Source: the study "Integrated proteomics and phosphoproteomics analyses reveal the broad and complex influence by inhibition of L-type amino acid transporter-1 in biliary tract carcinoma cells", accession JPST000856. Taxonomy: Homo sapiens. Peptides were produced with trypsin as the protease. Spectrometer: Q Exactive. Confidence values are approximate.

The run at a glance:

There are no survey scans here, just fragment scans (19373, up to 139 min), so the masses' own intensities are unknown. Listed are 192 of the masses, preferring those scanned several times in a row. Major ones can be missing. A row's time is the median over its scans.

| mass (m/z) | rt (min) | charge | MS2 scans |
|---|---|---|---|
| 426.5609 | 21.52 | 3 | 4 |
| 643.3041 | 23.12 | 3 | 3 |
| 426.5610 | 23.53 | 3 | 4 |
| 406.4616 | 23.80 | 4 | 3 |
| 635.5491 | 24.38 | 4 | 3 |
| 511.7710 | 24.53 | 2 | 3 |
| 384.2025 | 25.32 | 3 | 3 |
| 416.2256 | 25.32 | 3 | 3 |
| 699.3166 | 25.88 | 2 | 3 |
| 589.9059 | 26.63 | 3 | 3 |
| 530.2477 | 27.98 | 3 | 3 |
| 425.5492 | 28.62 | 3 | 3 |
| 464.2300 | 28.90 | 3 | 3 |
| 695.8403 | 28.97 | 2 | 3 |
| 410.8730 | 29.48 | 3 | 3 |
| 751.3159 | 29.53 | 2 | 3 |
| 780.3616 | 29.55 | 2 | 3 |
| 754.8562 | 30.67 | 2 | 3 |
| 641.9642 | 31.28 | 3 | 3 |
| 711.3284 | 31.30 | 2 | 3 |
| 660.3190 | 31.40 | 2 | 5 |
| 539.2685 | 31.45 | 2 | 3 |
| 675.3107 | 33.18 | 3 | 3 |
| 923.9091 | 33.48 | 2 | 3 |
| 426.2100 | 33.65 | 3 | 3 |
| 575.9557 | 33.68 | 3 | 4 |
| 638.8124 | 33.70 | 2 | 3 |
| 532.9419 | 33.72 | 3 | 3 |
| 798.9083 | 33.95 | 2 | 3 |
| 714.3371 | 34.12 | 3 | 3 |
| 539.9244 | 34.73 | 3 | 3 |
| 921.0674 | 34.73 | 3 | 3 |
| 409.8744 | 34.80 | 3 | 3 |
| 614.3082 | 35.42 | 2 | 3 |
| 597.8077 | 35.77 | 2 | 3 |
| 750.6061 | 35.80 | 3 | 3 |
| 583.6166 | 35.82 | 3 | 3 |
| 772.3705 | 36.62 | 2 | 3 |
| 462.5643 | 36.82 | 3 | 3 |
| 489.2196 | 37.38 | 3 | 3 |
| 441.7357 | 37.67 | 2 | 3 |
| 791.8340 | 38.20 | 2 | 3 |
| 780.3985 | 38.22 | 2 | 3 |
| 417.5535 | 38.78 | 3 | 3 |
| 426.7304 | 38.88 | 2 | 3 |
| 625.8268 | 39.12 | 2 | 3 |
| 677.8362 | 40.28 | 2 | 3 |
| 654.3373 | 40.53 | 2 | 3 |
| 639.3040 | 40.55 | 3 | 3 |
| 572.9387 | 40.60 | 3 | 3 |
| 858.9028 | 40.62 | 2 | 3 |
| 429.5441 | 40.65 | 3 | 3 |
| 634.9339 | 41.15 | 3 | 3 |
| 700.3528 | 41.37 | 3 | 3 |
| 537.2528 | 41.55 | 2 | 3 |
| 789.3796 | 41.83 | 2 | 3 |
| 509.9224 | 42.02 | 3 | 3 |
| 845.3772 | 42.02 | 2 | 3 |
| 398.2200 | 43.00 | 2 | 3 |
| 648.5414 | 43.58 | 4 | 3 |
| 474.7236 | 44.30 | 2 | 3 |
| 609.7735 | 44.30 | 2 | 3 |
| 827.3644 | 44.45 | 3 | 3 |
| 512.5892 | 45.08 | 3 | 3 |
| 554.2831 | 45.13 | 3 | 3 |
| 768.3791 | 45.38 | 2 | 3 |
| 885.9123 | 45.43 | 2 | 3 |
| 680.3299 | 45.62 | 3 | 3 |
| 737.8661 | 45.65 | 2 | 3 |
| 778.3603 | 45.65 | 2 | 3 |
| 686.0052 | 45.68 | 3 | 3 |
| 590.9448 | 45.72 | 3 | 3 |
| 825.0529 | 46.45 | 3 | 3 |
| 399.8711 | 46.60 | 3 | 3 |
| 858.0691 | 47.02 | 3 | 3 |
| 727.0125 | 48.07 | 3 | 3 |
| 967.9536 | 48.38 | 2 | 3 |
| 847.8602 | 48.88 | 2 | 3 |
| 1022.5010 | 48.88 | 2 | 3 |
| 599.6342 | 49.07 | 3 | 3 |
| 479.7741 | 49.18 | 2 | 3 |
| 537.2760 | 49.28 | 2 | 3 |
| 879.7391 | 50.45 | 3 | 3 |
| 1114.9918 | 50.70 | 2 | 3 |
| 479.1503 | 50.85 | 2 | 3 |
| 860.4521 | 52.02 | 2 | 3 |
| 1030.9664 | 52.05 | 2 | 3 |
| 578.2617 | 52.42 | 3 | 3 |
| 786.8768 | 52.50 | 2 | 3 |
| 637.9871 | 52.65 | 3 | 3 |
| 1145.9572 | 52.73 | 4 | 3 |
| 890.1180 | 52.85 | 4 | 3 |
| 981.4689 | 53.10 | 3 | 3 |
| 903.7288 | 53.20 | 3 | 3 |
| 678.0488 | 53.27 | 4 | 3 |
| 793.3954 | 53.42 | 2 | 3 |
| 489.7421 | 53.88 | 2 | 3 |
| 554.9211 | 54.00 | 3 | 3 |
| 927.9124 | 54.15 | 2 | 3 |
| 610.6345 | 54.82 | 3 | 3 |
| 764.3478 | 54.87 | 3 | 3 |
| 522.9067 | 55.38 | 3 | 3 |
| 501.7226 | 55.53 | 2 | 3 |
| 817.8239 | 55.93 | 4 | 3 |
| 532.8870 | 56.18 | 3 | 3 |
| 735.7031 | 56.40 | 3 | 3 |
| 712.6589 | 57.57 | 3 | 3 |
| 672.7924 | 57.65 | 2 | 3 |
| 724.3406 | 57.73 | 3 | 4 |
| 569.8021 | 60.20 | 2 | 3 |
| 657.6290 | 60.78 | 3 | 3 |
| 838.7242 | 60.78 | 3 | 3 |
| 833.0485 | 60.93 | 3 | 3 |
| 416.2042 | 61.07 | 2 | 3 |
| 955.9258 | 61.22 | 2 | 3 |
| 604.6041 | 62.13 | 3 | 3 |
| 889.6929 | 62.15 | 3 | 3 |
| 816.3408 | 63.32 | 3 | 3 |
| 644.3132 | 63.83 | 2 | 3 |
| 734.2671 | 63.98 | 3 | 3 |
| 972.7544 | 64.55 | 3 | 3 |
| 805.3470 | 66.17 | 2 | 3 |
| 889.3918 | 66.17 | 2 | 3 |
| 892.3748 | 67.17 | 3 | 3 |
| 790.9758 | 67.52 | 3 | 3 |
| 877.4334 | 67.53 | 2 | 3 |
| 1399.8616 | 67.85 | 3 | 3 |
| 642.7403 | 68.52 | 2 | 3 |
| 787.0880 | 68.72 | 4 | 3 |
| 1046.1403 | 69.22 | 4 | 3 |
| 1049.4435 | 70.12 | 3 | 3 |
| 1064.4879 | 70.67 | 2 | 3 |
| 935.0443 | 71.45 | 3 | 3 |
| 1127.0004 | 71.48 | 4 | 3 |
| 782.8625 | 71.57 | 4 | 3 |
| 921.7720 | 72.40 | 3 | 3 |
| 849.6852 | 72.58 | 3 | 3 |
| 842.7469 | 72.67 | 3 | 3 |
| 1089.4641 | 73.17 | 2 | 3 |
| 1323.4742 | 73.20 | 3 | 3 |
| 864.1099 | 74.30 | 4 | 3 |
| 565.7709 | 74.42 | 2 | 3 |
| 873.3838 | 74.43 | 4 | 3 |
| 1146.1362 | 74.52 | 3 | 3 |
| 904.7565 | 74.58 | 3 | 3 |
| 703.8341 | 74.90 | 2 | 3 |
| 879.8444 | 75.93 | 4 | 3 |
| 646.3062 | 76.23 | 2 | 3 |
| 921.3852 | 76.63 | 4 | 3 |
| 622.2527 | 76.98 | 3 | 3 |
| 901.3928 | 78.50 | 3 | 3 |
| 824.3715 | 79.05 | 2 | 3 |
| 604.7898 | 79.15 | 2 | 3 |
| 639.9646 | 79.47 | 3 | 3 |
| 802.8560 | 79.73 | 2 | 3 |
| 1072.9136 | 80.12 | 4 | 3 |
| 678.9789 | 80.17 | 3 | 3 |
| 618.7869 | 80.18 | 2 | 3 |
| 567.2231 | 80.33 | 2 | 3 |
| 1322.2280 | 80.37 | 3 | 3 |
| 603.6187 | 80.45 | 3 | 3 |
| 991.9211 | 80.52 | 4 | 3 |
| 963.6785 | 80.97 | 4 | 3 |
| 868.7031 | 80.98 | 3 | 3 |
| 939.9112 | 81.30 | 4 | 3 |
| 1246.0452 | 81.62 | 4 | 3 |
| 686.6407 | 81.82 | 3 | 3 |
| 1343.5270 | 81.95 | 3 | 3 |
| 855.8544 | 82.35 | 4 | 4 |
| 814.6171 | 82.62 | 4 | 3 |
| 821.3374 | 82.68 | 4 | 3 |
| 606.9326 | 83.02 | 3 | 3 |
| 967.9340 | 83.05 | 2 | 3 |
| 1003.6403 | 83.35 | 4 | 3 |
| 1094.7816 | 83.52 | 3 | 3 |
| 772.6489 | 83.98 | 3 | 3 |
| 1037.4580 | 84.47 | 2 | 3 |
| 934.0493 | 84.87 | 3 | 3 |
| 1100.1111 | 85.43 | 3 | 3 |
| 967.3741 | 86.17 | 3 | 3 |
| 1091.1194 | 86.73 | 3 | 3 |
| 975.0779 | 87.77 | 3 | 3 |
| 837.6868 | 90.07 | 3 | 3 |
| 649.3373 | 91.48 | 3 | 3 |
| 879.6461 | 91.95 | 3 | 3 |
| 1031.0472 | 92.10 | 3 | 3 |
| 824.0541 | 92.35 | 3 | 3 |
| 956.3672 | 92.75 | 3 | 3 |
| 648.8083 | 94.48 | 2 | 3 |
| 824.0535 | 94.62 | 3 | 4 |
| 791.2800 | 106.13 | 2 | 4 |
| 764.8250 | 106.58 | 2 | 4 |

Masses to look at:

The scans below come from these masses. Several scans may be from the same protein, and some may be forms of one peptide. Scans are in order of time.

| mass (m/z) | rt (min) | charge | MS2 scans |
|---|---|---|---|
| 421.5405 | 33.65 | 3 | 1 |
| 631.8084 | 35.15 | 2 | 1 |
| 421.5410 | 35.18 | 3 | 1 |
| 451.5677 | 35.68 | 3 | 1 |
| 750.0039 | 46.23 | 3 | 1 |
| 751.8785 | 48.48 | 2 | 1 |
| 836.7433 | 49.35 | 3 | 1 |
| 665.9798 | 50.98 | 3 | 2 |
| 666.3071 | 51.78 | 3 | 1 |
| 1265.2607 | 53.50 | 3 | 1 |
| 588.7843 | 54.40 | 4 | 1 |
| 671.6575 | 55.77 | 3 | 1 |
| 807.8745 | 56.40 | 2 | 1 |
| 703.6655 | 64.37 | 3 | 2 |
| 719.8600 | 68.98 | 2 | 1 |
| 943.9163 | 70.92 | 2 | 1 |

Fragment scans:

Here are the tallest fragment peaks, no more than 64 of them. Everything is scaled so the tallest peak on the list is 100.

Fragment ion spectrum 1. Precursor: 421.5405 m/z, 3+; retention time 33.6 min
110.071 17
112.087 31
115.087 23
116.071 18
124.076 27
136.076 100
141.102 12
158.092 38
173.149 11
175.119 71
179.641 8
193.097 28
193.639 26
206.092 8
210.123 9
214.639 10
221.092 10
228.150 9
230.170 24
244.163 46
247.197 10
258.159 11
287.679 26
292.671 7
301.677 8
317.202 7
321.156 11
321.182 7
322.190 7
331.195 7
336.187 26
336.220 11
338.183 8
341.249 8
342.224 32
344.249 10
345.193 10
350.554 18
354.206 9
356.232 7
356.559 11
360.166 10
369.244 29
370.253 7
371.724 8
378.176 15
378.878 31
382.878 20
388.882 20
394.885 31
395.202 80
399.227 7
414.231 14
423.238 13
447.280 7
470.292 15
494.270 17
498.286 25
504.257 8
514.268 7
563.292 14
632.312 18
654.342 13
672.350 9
Matches: {"[TMT6plex]-RESS[Phospho]VGYR": 0.85, "[TMT6plex]-RES[Phospho]SVGYR": 0.15}
The site of the modification is ambiguous.
Ion assignments (best match): {"112.087": "imm R-NH3", "136.076": "imm Y", "158.092": "y1-NH3", "175.119": "y1", "193.097": "int GY-CO", "193.639": "b1(2+)", "221.092": "int GY", "230.170": "tag ion", "258.159": "b2(2+)", "292.671": "b3-H2O(2+)", "301.677": "b3(2+)", "321.156": "y2-NH3", "336.187": "b4-H3PO4(2+)", "338.183": "y2", "378.176": "y3-NH3", "388.882": "p-H3PO4(3+)", "395.202": "y3", "414.231": "b6-H3PO4(2+)", "494.270": "y4", "498.286": "b2-NH3", "563.292": "y5-H3PO4"}

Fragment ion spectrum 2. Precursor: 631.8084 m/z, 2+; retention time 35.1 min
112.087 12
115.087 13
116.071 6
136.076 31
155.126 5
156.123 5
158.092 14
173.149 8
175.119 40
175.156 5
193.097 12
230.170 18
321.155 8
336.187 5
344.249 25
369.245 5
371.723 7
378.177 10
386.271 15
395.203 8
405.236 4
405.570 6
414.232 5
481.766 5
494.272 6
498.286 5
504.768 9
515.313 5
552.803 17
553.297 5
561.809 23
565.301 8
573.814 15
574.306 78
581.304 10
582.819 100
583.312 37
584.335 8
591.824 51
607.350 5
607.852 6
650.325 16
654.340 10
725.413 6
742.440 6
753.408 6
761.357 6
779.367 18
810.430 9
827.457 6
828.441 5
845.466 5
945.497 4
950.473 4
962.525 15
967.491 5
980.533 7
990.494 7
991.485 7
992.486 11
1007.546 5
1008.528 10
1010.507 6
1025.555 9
Same neutral mass as scan 1, at another charge. A modification may sit on another residue here, which would move the fragments between the two sites. Recurring here: scan 1's y1, y3 and y4.
Matches: {"[TMT6plex]-RES[Phospho]SVGYR": 0.90, "[TMT6plex]-RESS[Phospho]VGYR": 0.10}
The site of the modification is ambiguous.
Ion assignments (best match): {"112.087": "imm R-NH3", "136.076": "imm Y", "158.092": "y1-NH3", "175.119": "y1", "230.170": "tag ion", "321.155": "y2-NH3", "336.187": "b4-H3PO4(2+)", "378.177": "y3-NH3", "386.271": "b1", "395.203": "y3", "414.232": "b6-H3PO4(2+)", "494.272": "y4", "498.286": "b2-NH3", "515.313": "b2", "581.304": "y5", "582.819": "p-H3PO4(2+)", "584.335": "b3-H3PO4", "650.325": "y6-H3PO4", "779.367": "y7-H3PO4", "827.457": "b6-H3PO4"}

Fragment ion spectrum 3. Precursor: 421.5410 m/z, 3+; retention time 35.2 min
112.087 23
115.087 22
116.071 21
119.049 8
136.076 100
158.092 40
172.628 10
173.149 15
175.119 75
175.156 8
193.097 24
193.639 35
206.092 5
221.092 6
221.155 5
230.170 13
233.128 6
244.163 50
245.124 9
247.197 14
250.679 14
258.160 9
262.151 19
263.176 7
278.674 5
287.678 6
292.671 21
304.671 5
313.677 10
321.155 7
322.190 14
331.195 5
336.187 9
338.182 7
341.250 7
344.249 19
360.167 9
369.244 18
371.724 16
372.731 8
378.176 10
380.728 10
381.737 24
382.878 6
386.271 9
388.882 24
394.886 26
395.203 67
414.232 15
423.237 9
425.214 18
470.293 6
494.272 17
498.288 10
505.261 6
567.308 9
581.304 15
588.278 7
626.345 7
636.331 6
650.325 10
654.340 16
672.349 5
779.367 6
Same neutral mass as scan 2, at another charge and at about the same time. Recurring here: scan 2's b1, y1, y3, y4 and y5.
Matches: {"[TMT6plex]-RES[Phospho]SVGYR": 0.98}
Ion assignments: {"112.087": "imm R-NH3", "136.076": "imm Y", "158.092": "y1-NH3", "175.119": "y1", "193.097": "int GY-CO", "193.639": "b1(2+)", "221.092": "int GY", "230.170": "tag ion", "258.160": "b2(2+)", "292.671": "b3-H3PO4(2+)", "321.155": "y2-NH3", "336.187": "b4-H3PO4(2+)", "338.182": "y2", "378.176": "y3-NH3", "386.271": "b1", "388.882": "p-H3PO4(3+)", "395.203": "y3", "414.232": "b6-H3PO4(2+)", "494.272": "y4", "498.288": "b2-NH3", "581.304": "y5", "650.325": "y6-H3PO4", "779.367": "y7-H3PO4"}

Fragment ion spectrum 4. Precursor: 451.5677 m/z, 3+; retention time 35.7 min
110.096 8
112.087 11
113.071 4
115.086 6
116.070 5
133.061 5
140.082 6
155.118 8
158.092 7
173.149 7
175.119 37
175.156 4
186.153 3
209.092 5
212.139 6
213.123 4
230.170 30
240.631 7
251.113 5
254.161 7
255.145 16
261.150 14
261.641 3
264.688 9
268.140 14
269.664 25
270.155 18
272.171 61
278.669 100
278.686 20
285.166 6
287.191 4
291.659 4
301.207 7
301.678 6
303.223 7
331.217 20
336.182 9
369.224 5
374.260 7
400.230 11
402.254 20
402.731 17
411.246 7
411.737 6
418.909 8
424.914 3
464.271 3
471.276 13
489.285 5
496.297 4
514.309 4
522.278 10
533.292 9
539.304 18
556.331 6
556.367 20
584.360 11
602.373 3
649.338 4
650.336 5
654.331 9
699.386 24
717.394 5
Matches: {"[TMT6plex]-ALESS[Phospho]QRPR": 0.80, "[TMT6plex]-ALES[Phospho]SQRPR": 0.15}
The site of the modification is ambiguous.
Ion assignments (best match): {"112.087": "imm R-NH3", "158.092": "y1-NH3", "175.119": "y1", "230.170": "tag ion", "254.161": "y2-H2O", "255.145": "y2-NH3", "270.155": "y4-NH3(2+)", "272.171": "y2", "278.669": "y4(2+)", "285.166": "int QR", "301.207": "b1", "411.246": "y3-NH3", "418.909": "p-H3PO4(3+)", "539.304": "y4-NH3", "556.331": "y4", "699.386": "b5-H3PO4"}

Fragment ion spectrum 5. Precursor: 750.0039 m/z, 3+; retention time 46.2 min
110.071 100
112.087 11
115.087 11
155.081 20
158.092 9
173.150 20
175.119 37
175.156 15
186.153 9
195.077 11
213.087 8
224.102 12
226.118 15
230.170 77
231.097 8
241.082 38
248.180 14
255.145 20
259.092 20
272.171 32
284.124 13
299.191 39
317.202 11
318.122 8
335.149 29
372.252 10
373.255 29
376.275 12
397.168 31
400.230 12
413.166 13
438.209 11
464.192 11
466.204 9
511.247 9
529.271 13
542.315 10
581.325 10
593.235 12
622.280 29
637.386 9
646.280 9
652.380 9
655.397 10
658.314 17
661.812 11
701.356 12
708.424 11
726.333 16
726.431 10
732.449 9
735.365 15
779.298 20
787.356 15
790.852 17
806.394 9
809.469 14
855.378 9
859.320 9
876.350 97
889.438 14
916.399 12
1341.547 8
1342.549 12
Matches: {"[TMT6plex]-S[Phospho]PQLATPGSSHPGEEEC[Carbamidomethyl]R": 0.99}
Ion assignments: {"110.071": "imm H", "112.087": "imm R-NH3", "155.081": "int PG", "158.092": "y1-NH3", "175.119": "y1", "226.118": "int PQ", "230.170": "tag ion", "231.097": "int EE-CO", "241.082": "int EE-H2O", "259.092": "int EE", "284.124": "int PGE", "318.122": "y2-NH3", "335.149": "y2", "397.168": "b1", "413.166": "int PGEE", "464.192": "y3", "466.204": "int PGSSH", "593.235": "y4", "622.280": "b3", "637.386": "b4-H3PO4", "708.424": "b5-H3PO4", "735.365": "b4", "779.298": "y6", "806.394": "b5", "809.469": "b6-H3PO4", "859.320": "y7-NH3", "876.350": "y7", "889.438": "b6-H2O", "1341.547": "y12", "1342.549": "y12 M+1"}

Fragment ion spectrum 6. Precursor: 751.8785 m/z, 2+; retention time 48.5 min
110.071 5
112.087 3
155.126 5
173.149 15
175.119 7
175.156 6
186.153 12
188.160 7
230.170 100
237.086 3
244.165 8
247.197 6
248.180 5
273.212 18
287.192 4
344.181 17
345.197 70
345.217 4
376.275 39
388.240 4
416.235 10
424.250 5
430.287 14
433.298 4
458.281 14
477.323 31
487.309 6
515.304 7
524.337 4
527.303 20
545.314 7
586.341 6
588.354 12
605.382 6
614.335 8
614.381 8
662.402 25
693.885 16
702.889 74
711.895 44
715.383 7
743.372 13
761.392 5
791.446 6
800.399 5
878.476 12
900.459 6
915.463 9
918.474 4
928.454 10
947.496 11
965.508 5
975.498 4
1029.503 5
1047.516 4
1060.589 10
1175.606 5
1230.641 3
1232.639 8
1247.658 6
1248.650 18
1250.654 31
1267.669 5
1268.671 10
Matches: {"[TMT6plex]-DLS[Phospho]SEGQTK[TMT6plex]": 0.70, "[TMT6plex]-DLSS[Phospho]EGQTK[TMT6plex]": 0.30}
The site of the modification is ambiguous.
Ion assignments (best match): {"230.170": "tag ion", "345.197": "b1", "376.275": "y1", "430.287": "a2", "458.281": "b2", "477.323": "y2", "527.303": "b3-H3PO4", "588.354": "y3-NH3", "605.382": "y3", "614.335": "b4-H3PO4", "662.402": "y4", "702.889": "p-H3PO4(2+)", "743.372": "p-NH3(2+)", "791.446": "y5", "800.399": "b6-H3PO4", "878.476": "y6", "928.454": "b7-H3PO4", "947.496": "y7-H3PO4", "1029.503": "b8-H3PO4", "1060.589": "y8-H3PO4"}

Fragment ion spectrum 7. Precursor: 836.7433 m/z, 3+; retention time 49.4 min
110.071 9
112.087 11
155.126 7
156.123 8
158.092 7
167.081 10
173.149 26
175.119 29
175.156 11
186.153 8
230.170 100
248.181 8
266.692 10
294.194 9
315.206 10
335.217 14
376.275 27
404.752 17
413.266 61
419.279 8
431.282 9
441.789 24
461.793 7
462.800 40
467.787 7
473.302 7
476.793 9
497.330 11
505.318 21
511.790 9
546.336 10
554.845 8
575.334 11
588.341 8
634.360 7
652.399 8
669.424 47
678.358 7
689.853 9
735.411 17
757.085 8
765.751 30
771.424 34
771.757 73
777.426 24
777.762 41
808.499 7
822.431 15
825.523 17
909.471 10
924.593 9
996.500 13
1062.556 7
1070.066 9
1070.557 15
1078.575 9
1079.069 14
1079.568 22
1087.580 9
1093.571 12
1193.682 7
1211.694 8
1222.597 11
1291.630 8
Matches: {"[TMT6plex]-RSRLT[Phospho]PVS[Phospho]PESSSTEEK[TMT6plex]": 0.85, "[TMT6plex]-RSRLT[Phospho]PVSPES[Phospho]SSTEEK[TMT6plex]": 0.05}
The site of the modification is ambiguous.
Ion assignments (best match): {"112.087": "imm R-NH3", "230.170": "tag ion", "315.206": "b3(2+)", "376.275": "y1", "413.266": "b5-H3PO4(2+)", "461.793": "b6-H3PO4(2+)", "473.302": "b2", "505.318": "y2", "634.360": "y3", "735.411": "y4", "825.523": "b5-H3PO4", "909.471": "y6", "996.500": "y7", "1222.597": "y9", "1291.630": "y10-H3PO4"}

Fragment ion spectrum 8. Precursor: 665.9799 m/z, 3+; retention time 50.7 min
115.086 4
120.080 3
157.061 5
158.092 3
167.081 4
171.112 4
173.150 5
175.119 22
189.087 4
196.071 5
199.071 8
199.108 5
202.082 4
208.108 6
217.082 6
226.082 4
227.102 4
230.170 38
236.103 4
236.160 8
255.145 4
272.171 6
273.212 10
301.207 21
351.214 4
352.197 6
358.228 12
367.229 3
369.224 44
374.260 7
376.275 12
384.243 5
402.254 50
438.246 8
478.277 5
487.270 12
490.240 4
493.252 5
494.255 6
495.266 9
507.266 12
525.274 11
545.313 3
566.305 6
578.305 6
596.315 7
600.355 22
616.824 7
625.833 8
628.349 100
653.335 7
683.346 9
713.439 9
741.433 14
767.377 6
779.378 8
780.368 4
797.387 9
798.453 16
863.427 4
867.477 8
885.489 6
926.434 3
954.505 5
Matches: {"[TMT6plex]-ATPELGSSENSASS[Phospho]PPR": 0.95}
Ion assignments: {"158.092": "y1-NH3", "171.112": "int LG", "175.119": "y1", "189.087": "int SE-CO", "199.071": "int SE-H2O", "199.108": "int TP", "202.082": "int NS", "217.082": "int SE", "227.102": "int PE", "230.170": "tag ion", "255.145": "y2-NH3", "272.171": "y2", "273.212": "a1", "301.207": "b1", "351.214": "y3-H2O", "352.197": "y3-NH3", "369.224": "y3", "374.260": "a2", "384.243": "b2-H2O", "402.254": "b2", "438.246": "y4-H3PO4", "525.274": "y5-H3PO4", "596.315": "y6-H3PO4", "600.355": "a4", "628.349": "b4", "683.346": "y7-H3PO4", "713.439": "a5", "741.433": "b5", "797.387": "y8-H3PO4", "798.453": "b6", "867.477": "b7-H2O", "885.489": "b7", "926.434": "y9-H3PO4", "954.505": "b8-H2O"}

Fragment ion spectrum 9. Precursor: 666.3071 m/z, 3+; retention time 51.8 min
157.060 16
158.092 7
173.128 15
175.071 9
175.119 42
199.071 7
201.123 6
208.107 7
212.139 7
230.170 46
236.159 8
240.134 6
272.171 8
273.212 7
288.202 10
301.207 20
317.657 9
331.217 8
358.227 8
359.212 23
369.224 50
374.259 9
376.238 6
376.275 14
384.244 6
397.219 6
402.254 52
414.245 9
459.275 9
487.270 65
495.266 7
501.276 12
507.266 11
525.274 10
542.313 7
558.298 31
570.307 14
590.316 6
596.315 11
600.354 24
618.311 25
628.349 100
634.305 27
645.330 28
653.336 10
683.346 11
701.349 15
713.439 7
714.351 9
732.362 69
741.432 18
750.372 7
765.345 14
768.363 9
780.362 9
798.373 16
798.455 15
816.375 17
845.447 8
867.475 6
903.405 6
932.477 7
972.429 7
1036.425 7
Against scan 8, the neutral mass is about 0.98 Da heavier. Shared peaks include scan 8's b1, b2, b4, b5, b6, y1, y2 and y3.
Matches: {"[TMT6plex]-ATPELGSS[Phospho]EN[Deamidated]SASSPPR": 0.75, "[TMT6plex]-ATPELGSSENSASS[Phospho]PPR via the M+1 peak": 0.05, "another sequence or form": 0.20}
Ion assignments (best match): {"158.092": "y1-NH3", "175.119": "y1", "230.170": "tag ion", "272.171": "y2", "273.212": "a1", "301.207": "b1", "369.224": "y3", "374.259": "a2", "384.244": "b2-H2O", "402.254": "b2", "525.274": "y5-H2O", "596.315": "y6-H2O", "600.354": "a4", "628.349": "b4", "683.346": "y7-H2O", "713.439": "a5", "741.432": "b5", "798.373": "y8-H2O", "798.455": "b6", "816.375": "y8", "867.475": "b7-H2O"}

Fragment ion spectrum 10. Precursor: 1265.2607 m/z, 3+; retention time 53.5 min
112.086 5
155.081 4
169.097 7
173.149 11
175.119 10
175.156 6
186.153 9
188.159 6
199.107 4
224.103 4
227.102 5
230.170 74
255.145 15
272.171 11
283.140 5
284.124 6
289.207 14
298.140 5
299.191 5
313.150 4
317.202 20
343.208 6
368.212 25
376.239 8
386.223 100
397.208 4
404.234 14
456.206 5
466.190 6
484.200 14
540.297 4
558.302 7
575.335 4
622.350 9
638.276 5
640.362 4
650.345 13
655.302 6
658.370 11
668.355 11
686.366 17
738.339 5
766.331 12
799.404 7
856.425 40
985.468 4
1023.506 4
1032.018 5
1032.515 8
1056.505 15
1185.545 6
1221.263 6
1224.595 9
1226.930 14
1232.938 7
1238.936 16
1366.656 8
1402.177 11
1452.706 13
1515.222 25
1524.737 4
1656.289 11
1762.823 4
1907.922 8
Matches: {"[TMT6plex]-SS[Phospho]PGQPEAGPEGAQERPSQAAPAVEAEGPGSSQAPR": 0.85, "another sequence or form": 0.15}
Ion assignments: {"112.086": "imm R-NH3", "155.081": "int PG", "169.097": "int AP", "175.119": "y1", "199.107": "int PE-CO", "227.102": "int PE", "230.170": "tag ion", "255.145": "y2-NH3", "272.171": "y2", "283.140": "int PGQ", "284.124": "int GPE", "289.207": "a1", "298.140": "int PEA", "313.150": "int PSQ", "317.202": "b1", "343.208": "y3", "386.223": "b2-H3PO4", "397.208": "int PAVE", "456.206": "a2", "466.190": "b2-H2O", "484.200": "b2", "540.297": "b4-H3PO4", "558.302": "y5", "638.276": "b4", "668.355": "b5-H3PO4", "738.339": "a5", "766.331": "b5", "799.404": "y8", "856.425": "y9", "985.468": "y10", "1023.506": "y21-NH3(2+)", "1032.018": "y21(2+)", "1032.515": "y21(2+) M+1", "1056.505": "y11", "1185.545": "y12", "1224.595": "y25(2+)", "1452.706": "y15"}

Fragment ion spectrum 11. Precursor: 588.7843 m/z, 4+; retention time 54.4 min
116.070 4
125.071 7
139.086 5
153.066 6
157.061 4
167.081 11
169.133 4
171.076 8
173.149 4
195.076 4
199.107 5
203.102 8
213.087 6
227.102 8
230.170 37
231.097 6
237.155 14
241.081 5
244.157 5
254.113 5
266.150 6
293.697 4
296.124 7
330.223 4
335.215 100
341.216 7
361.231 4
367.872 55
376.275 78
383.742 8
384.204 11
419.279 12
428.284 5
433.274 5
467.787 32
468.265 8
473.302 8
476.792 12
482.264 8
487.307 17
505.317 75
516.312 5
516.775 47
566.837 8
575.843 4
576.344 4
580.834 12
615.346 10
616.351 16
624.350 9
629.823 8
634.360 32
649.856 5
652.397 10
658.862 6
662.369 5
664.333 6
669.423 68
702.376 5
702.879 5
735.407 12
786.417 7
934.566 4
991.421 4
Against scan 7, this peptide measures about 156.10 Da lighter. Shared peaks include that scan's y1, y2, y3 and y4. Shifted by that mass, divided by the ion's charge: that scan's b3(2+) to 237.155 (b2(2+) here).
Matches: {"[TMT6plex]-SRLT[Phospho]PVS[Phospho]PESSSTEEK[TMT6plex]": 0.95}
Ion assignments: {"199.107": "int PE-CO", "203.102": "int TE-CO", "213.087": "int TE-H2O", "227.102": "int PE", "230.170": "tag ion", "231.097": "int TE", "237.155": "b2(2+)", "244.157": "y2-H2O(2+)", "293.697": "b3(2+)", "335.215": "b4-H3PO4(2+)", "376.275": "y1", "383.742": "b5-H3PO4(2+)", "384.204": "b4(2+)", "433.274": "b6-H3PO4(2+)", "473.302": "b2", "482.264": "b6(2+)", "487.307": "y2-H2O", "505.317": "y2", "516.775": "b7-H3PO4(2+)", "616.351": "y3-H2O", "629.823": "b9-H3PO4(2+)", "634.360": "y3", "669.423": "b4-H3PO4", "735.407": "y4"}

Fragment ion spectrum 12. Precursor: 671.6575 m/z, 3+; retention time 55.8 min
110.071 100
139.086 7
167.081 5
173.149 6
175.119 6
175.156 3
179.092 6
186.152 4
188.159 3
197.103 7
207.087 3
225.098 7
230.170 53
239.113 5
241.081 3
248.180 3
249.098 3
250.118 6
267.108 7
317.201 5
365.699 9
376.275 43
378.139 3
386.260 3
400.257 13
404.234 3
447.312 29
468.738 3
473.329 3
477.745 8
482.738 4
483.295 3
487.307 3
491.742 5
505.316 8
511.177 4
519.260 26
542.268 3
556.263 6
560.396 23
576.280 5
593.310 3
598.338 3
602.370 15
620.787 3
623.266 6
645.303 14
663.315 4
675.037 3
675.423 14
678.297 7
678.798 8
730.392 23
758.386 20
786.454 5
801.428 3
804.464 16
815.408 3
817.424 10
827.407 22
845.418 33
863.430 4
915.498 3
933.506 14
Matches: {"[TMT6plex]-SSDGSLS[Phospho]HEEDLAK[TMT6plex]": 0.60, "[TMT6plex]-SSDGS[Phospho]LSHEEDLAK[TMT6plex]": 0.35}
The site of the modification is ambiguous.
Ion assignments (best match): {"110.071": "imm H", "230.170": "tag ion", "239.113": "int HE-CO", "249.098": "int HE-H2O", "267.108": "int HE", "317.201": "b1", "376.275": "y1", "404.234": "b2", "447.312": "y2", "491.742": "b8-H3PO4(2+)", "511.177": "int HEED", "519.260": "b3", "556.263": "b9-H3PO4(2+)", "560.396": "y3", "576.280": "b4", "620.787": "b10-H3PO4(2+)", "645.303": "b5-H2O", "663.315": "b5", "675.423": "y4", "678.297": "b11-H3PO4(2+)", "678.798": "b11-H3PO4(2+) M+1", "758.386": "b6-H2O", "786.454": "y5-H2O", "804.464": "y5", "845.418": "b7-H3PO4", "915.498": "y6-H2O", "933.506": "y6"}

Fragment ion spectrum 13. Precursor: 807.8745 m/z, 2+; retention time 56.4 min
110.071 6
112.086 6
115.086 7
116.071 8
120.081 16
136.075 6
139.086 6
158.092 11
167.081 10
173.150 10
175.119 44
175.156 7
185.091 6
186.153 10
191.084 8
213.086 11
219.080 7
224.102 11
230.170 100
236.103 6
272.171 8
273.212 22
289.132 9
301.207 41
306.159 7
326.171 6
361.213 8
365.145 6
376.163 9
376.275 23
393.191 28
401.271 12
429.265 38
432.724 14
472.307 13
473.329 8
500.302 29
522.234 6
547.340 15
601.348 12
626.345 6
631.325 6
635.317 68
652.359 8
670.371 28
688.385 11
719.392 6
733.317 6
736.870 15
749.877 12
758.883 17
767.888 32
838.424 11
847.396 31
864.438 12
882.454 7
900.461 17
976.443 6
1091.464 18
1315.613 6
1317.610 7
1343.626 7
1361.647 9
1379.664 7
Matches: {"[TMT6plex]-AQATS[Phospho]PDLESMR": 0.99}
Ion assignments: {"112.086": "imm R-NH3", "158.092": "y1-NH3", "175.119": "y1", "185.091": "int PD-CO", "191.084": "int SM-CO", "213.086": "int PD", "219.080": "int SM", "230.170": "tag ion", "273.212": "a1", "289.132": "y2-NH3", "301.207": "b1", "306.159": "y2", "326.171": "int PDL", "376.163": "y3-NH3", "393.191": "y3", "401.271": "a2", "429.265": "b2", "472.307": "a3", "500.302": "b3", "522.234": "y4", "601.348": "b4", "635.317": "y5", "670.371": "b5-H3PO4", "733.317": "y6-NH3", "758.883": "p-H3PO4(2+)", "847.396": "y7", "882.454": "b7-H3PO4"}

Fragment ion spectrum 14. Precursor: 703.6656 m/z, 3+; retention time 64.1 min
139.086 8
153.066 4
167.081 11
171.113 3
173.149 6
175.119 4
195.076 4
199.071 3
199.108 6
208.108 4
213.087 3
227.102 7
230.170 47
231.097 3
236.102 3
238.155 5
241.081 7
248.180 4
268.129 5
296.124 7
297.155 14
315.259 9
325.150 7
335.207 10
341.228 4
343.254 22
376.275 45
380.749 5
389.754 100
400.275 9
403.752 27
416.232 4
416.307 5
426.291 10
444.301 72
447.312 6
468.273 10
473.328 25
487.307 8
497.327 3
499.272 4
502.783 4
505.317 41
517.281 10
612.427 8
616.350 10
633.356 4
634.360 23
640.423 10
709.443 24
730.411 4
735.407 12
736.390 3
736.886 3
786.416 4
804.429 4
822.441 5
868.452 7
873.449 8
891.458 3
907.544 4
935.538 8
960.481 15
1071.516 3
Against scan 11, the neutral mass is about 243.13 Da lighter. Recurring here: that scan's y1, y2, y3 and y4.
Matches: {"[TMT6plex]-LTPVS[Phospho]PESS[Phospho]STEEK[TMT6plex]": 0.55, "[TMT6plex]-LTPVS[Phospho]PES[Phospho]SSTEEK[TMT6plex]": 0.40}
The site of the modification is ambiguous.
Ion assignments (best match): {"171.113": "int TP-CO", "199.108": "int TP", "213.087": "int TE-H2O", "227.102": "int PE", "230.170": "tag ion", "231.097": "int TE", "315.259": "a1", "343.254": "b1", "376.275": "y1", "416.307": "a2", "426.291": "b2-H2O", "444.301": "b2", "487.307": "y2-H2O", "505.317": "y2", "612.427": "a4", "616.350": "y3-H2O", "634.360": "y3", "640.423": "b4", "709.443": "b5-H3PO4", "735.407": "y4", "804.429": "y5-H2O", "822.441": "y5", "891.458": "y6-H3PO4", "935.538": "b7-H3PO4"}

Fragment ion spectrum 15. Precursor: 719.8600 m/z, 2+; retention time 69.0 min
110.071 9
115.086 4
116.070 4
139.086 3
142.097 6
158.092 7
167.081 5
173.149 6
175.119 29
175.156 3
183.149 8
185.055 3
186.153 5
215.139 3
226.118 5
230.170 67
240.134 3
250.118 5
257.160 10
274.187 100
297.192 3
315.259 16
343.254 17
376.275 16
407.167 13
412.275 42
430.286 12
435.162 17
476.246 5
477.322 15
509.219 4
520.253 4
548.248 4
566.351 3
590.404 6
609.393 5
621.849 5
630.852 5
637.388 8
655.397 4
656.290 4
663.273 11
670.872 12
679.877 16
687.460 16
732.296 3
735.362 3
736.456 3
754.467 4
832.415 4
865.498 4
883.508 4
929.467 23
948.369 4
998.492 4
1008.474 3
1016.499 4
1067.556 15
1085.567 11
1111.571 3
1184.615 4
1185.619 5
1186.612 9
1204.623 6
Matches: {"[TMT6plex]-LS[Phospho]PGAVESDVR": 0.99}
Ion assignments: {"158.092": "y1-NH3", "175.119": "y1", "226.118": "int PGA", "230.170": "tag ion", "257.160": "y2-NH3", "274.187": "y2", "315.259": "a1", "343.254": "b1", "412.275": "b2-H3PO4", "476.246": "y4", "566.351": "b4-H3PO4", "637.388": "b5-H3PO4", "670.872": "p-H3PO4(2+)", "735.362": "b5", "736.456": "b6-H3PO4", "832.415": "y8", "865.498": "b7-H3PO4", "929.467": "y9", "998.492": "y10-H3PO4", "1067.556": "b9-H3PO4"}

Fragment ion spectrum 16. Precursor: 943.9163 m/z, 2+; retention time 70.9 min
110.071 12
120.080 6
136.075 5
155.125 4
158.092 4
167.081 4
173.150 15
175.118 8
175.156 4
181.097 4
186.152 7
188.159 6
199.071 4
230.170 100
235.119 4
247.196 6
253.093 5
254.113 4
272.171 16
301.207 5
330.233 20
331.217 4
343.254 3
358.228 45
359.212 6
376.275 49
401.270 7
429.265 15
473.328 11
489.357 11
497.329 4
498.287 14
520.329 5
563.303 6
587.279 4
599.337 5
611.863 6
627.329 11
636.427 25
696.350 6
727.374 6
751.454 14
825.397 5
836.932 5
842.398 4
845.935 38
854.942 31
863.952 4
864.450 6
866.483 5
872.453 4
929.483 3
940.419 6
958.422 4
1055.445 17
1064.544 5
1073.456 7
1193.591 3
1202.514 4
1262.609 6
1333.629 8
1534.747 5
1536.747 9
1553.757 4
Matches: {"[TMT6plex]-QAS[Phospho]ES[Phospho]EDDFIK[TMT6plex]": 0.99}
Ion assignments: {"120.080": "imm F", "230.170": "tag ion", "330.233": "a1", "358.228": "b1", "376.275": "y1", "401.270": "a2", "429.265": "b2", "489.357": "y2", "498.287": "b3-H3PO4", "627.329": "b4-H3PO4", "636.427": "y3", "751.454": "y4", "866.483": "y5", "1064.544": "y7-H3PO4", "1193.591": "y8-H3PO4"}

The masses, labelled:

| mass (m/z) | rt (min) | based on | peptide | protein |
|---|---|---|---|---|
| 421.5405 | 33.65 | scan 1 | [TMT6plex]-RESS[Phospho]VGYR (site uncertain) | RIN1 |
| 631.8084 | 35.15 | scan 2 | [TMT6plex]-RES[Phospho]SVGYR (site uncertain) | RIN1 |
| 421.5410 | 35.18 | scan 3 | [TMT6plex]-RES[Phospho]SVGYR | RIN1 |
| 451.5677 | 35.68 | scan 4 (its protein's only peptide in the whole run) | [TMT6plex]-ALESS[Phospho]QRPR (site uncertain) | FCMR (rests on one peptide) |
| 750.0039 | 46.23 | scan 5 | [TMT6plex]-S[Phospho]PQLATPGSSHPGEEEC[Carbamidomethyl]R | SETD5 |
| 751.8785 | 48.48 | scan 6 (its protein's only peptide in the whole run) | [TMT6plex]-DLS[Phospho]SEGQTK[TMT6plex] (site uncertain) | CENPQ (rests on one peptide) |
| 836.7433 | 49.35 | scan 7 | [TMT6plex]-RSRLT[Phospho]PVS[Phospho]PESSSTEEK[TMT6plex] (site uncertain) | SQSTM1 |
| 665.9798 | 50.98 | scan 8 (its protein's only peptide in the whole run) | [TMT6plex]-ATPELGSSENSASS[Phospho]PPR | BRIP1 (rests on one peptide) |
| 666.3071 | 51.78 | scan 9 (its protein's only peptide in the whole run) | [TMT6plex]-ATPELGSS[Phospho]EN[Deamidated]SASSPPR (modification uncertain) | BRIP1 (rests on one peptide) |
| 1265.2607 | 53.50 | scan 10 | [TMT6plex]-SS[Phospho]PGQPEAGPEGAQERPSQAAPAVEAEGPGSSQAPR | TXLNA |
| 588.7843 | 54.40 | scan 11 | [TMT6plex]-SRLT[Phospho]PVS[Phospho]PESSSTEEK[TMT6plex] | SQSTM1 |
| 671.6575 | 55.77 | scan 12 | [TMT6plex]-SSDGSLS[Phospho]HEEDLAK[TMT6plex] (site uncertain) | PPFIA1 |
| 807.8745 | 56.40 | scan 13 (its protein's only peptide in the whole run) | [TMT6plex]-AQATS[Phospho]PDLESMR | MICAL2 (rests on one peptide) |
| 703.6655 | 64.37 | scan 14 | [TMT6plex]-LTPVS[Phospho]PESS[Phospho]STEEK[TMT6plex] (site uncertain) | SQSTM1 |
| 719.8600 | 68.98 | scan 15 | [TMT6plex]-LS[Phospho]PGAVESDVR | COPA |
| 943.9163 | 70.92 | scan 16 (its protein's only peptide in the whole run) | [TMT6plex]-QAS[Phospho]ES[Phospho]EDDFIK[TMT6plex] | UBN1 (rests on one peptide) |

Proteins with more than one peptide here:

- Scans 7, 11 and 14: 3 peptides of Sequestosome-1 (SQSTM1, Q13501). These scans cover residues 265-281 of its 440 residues.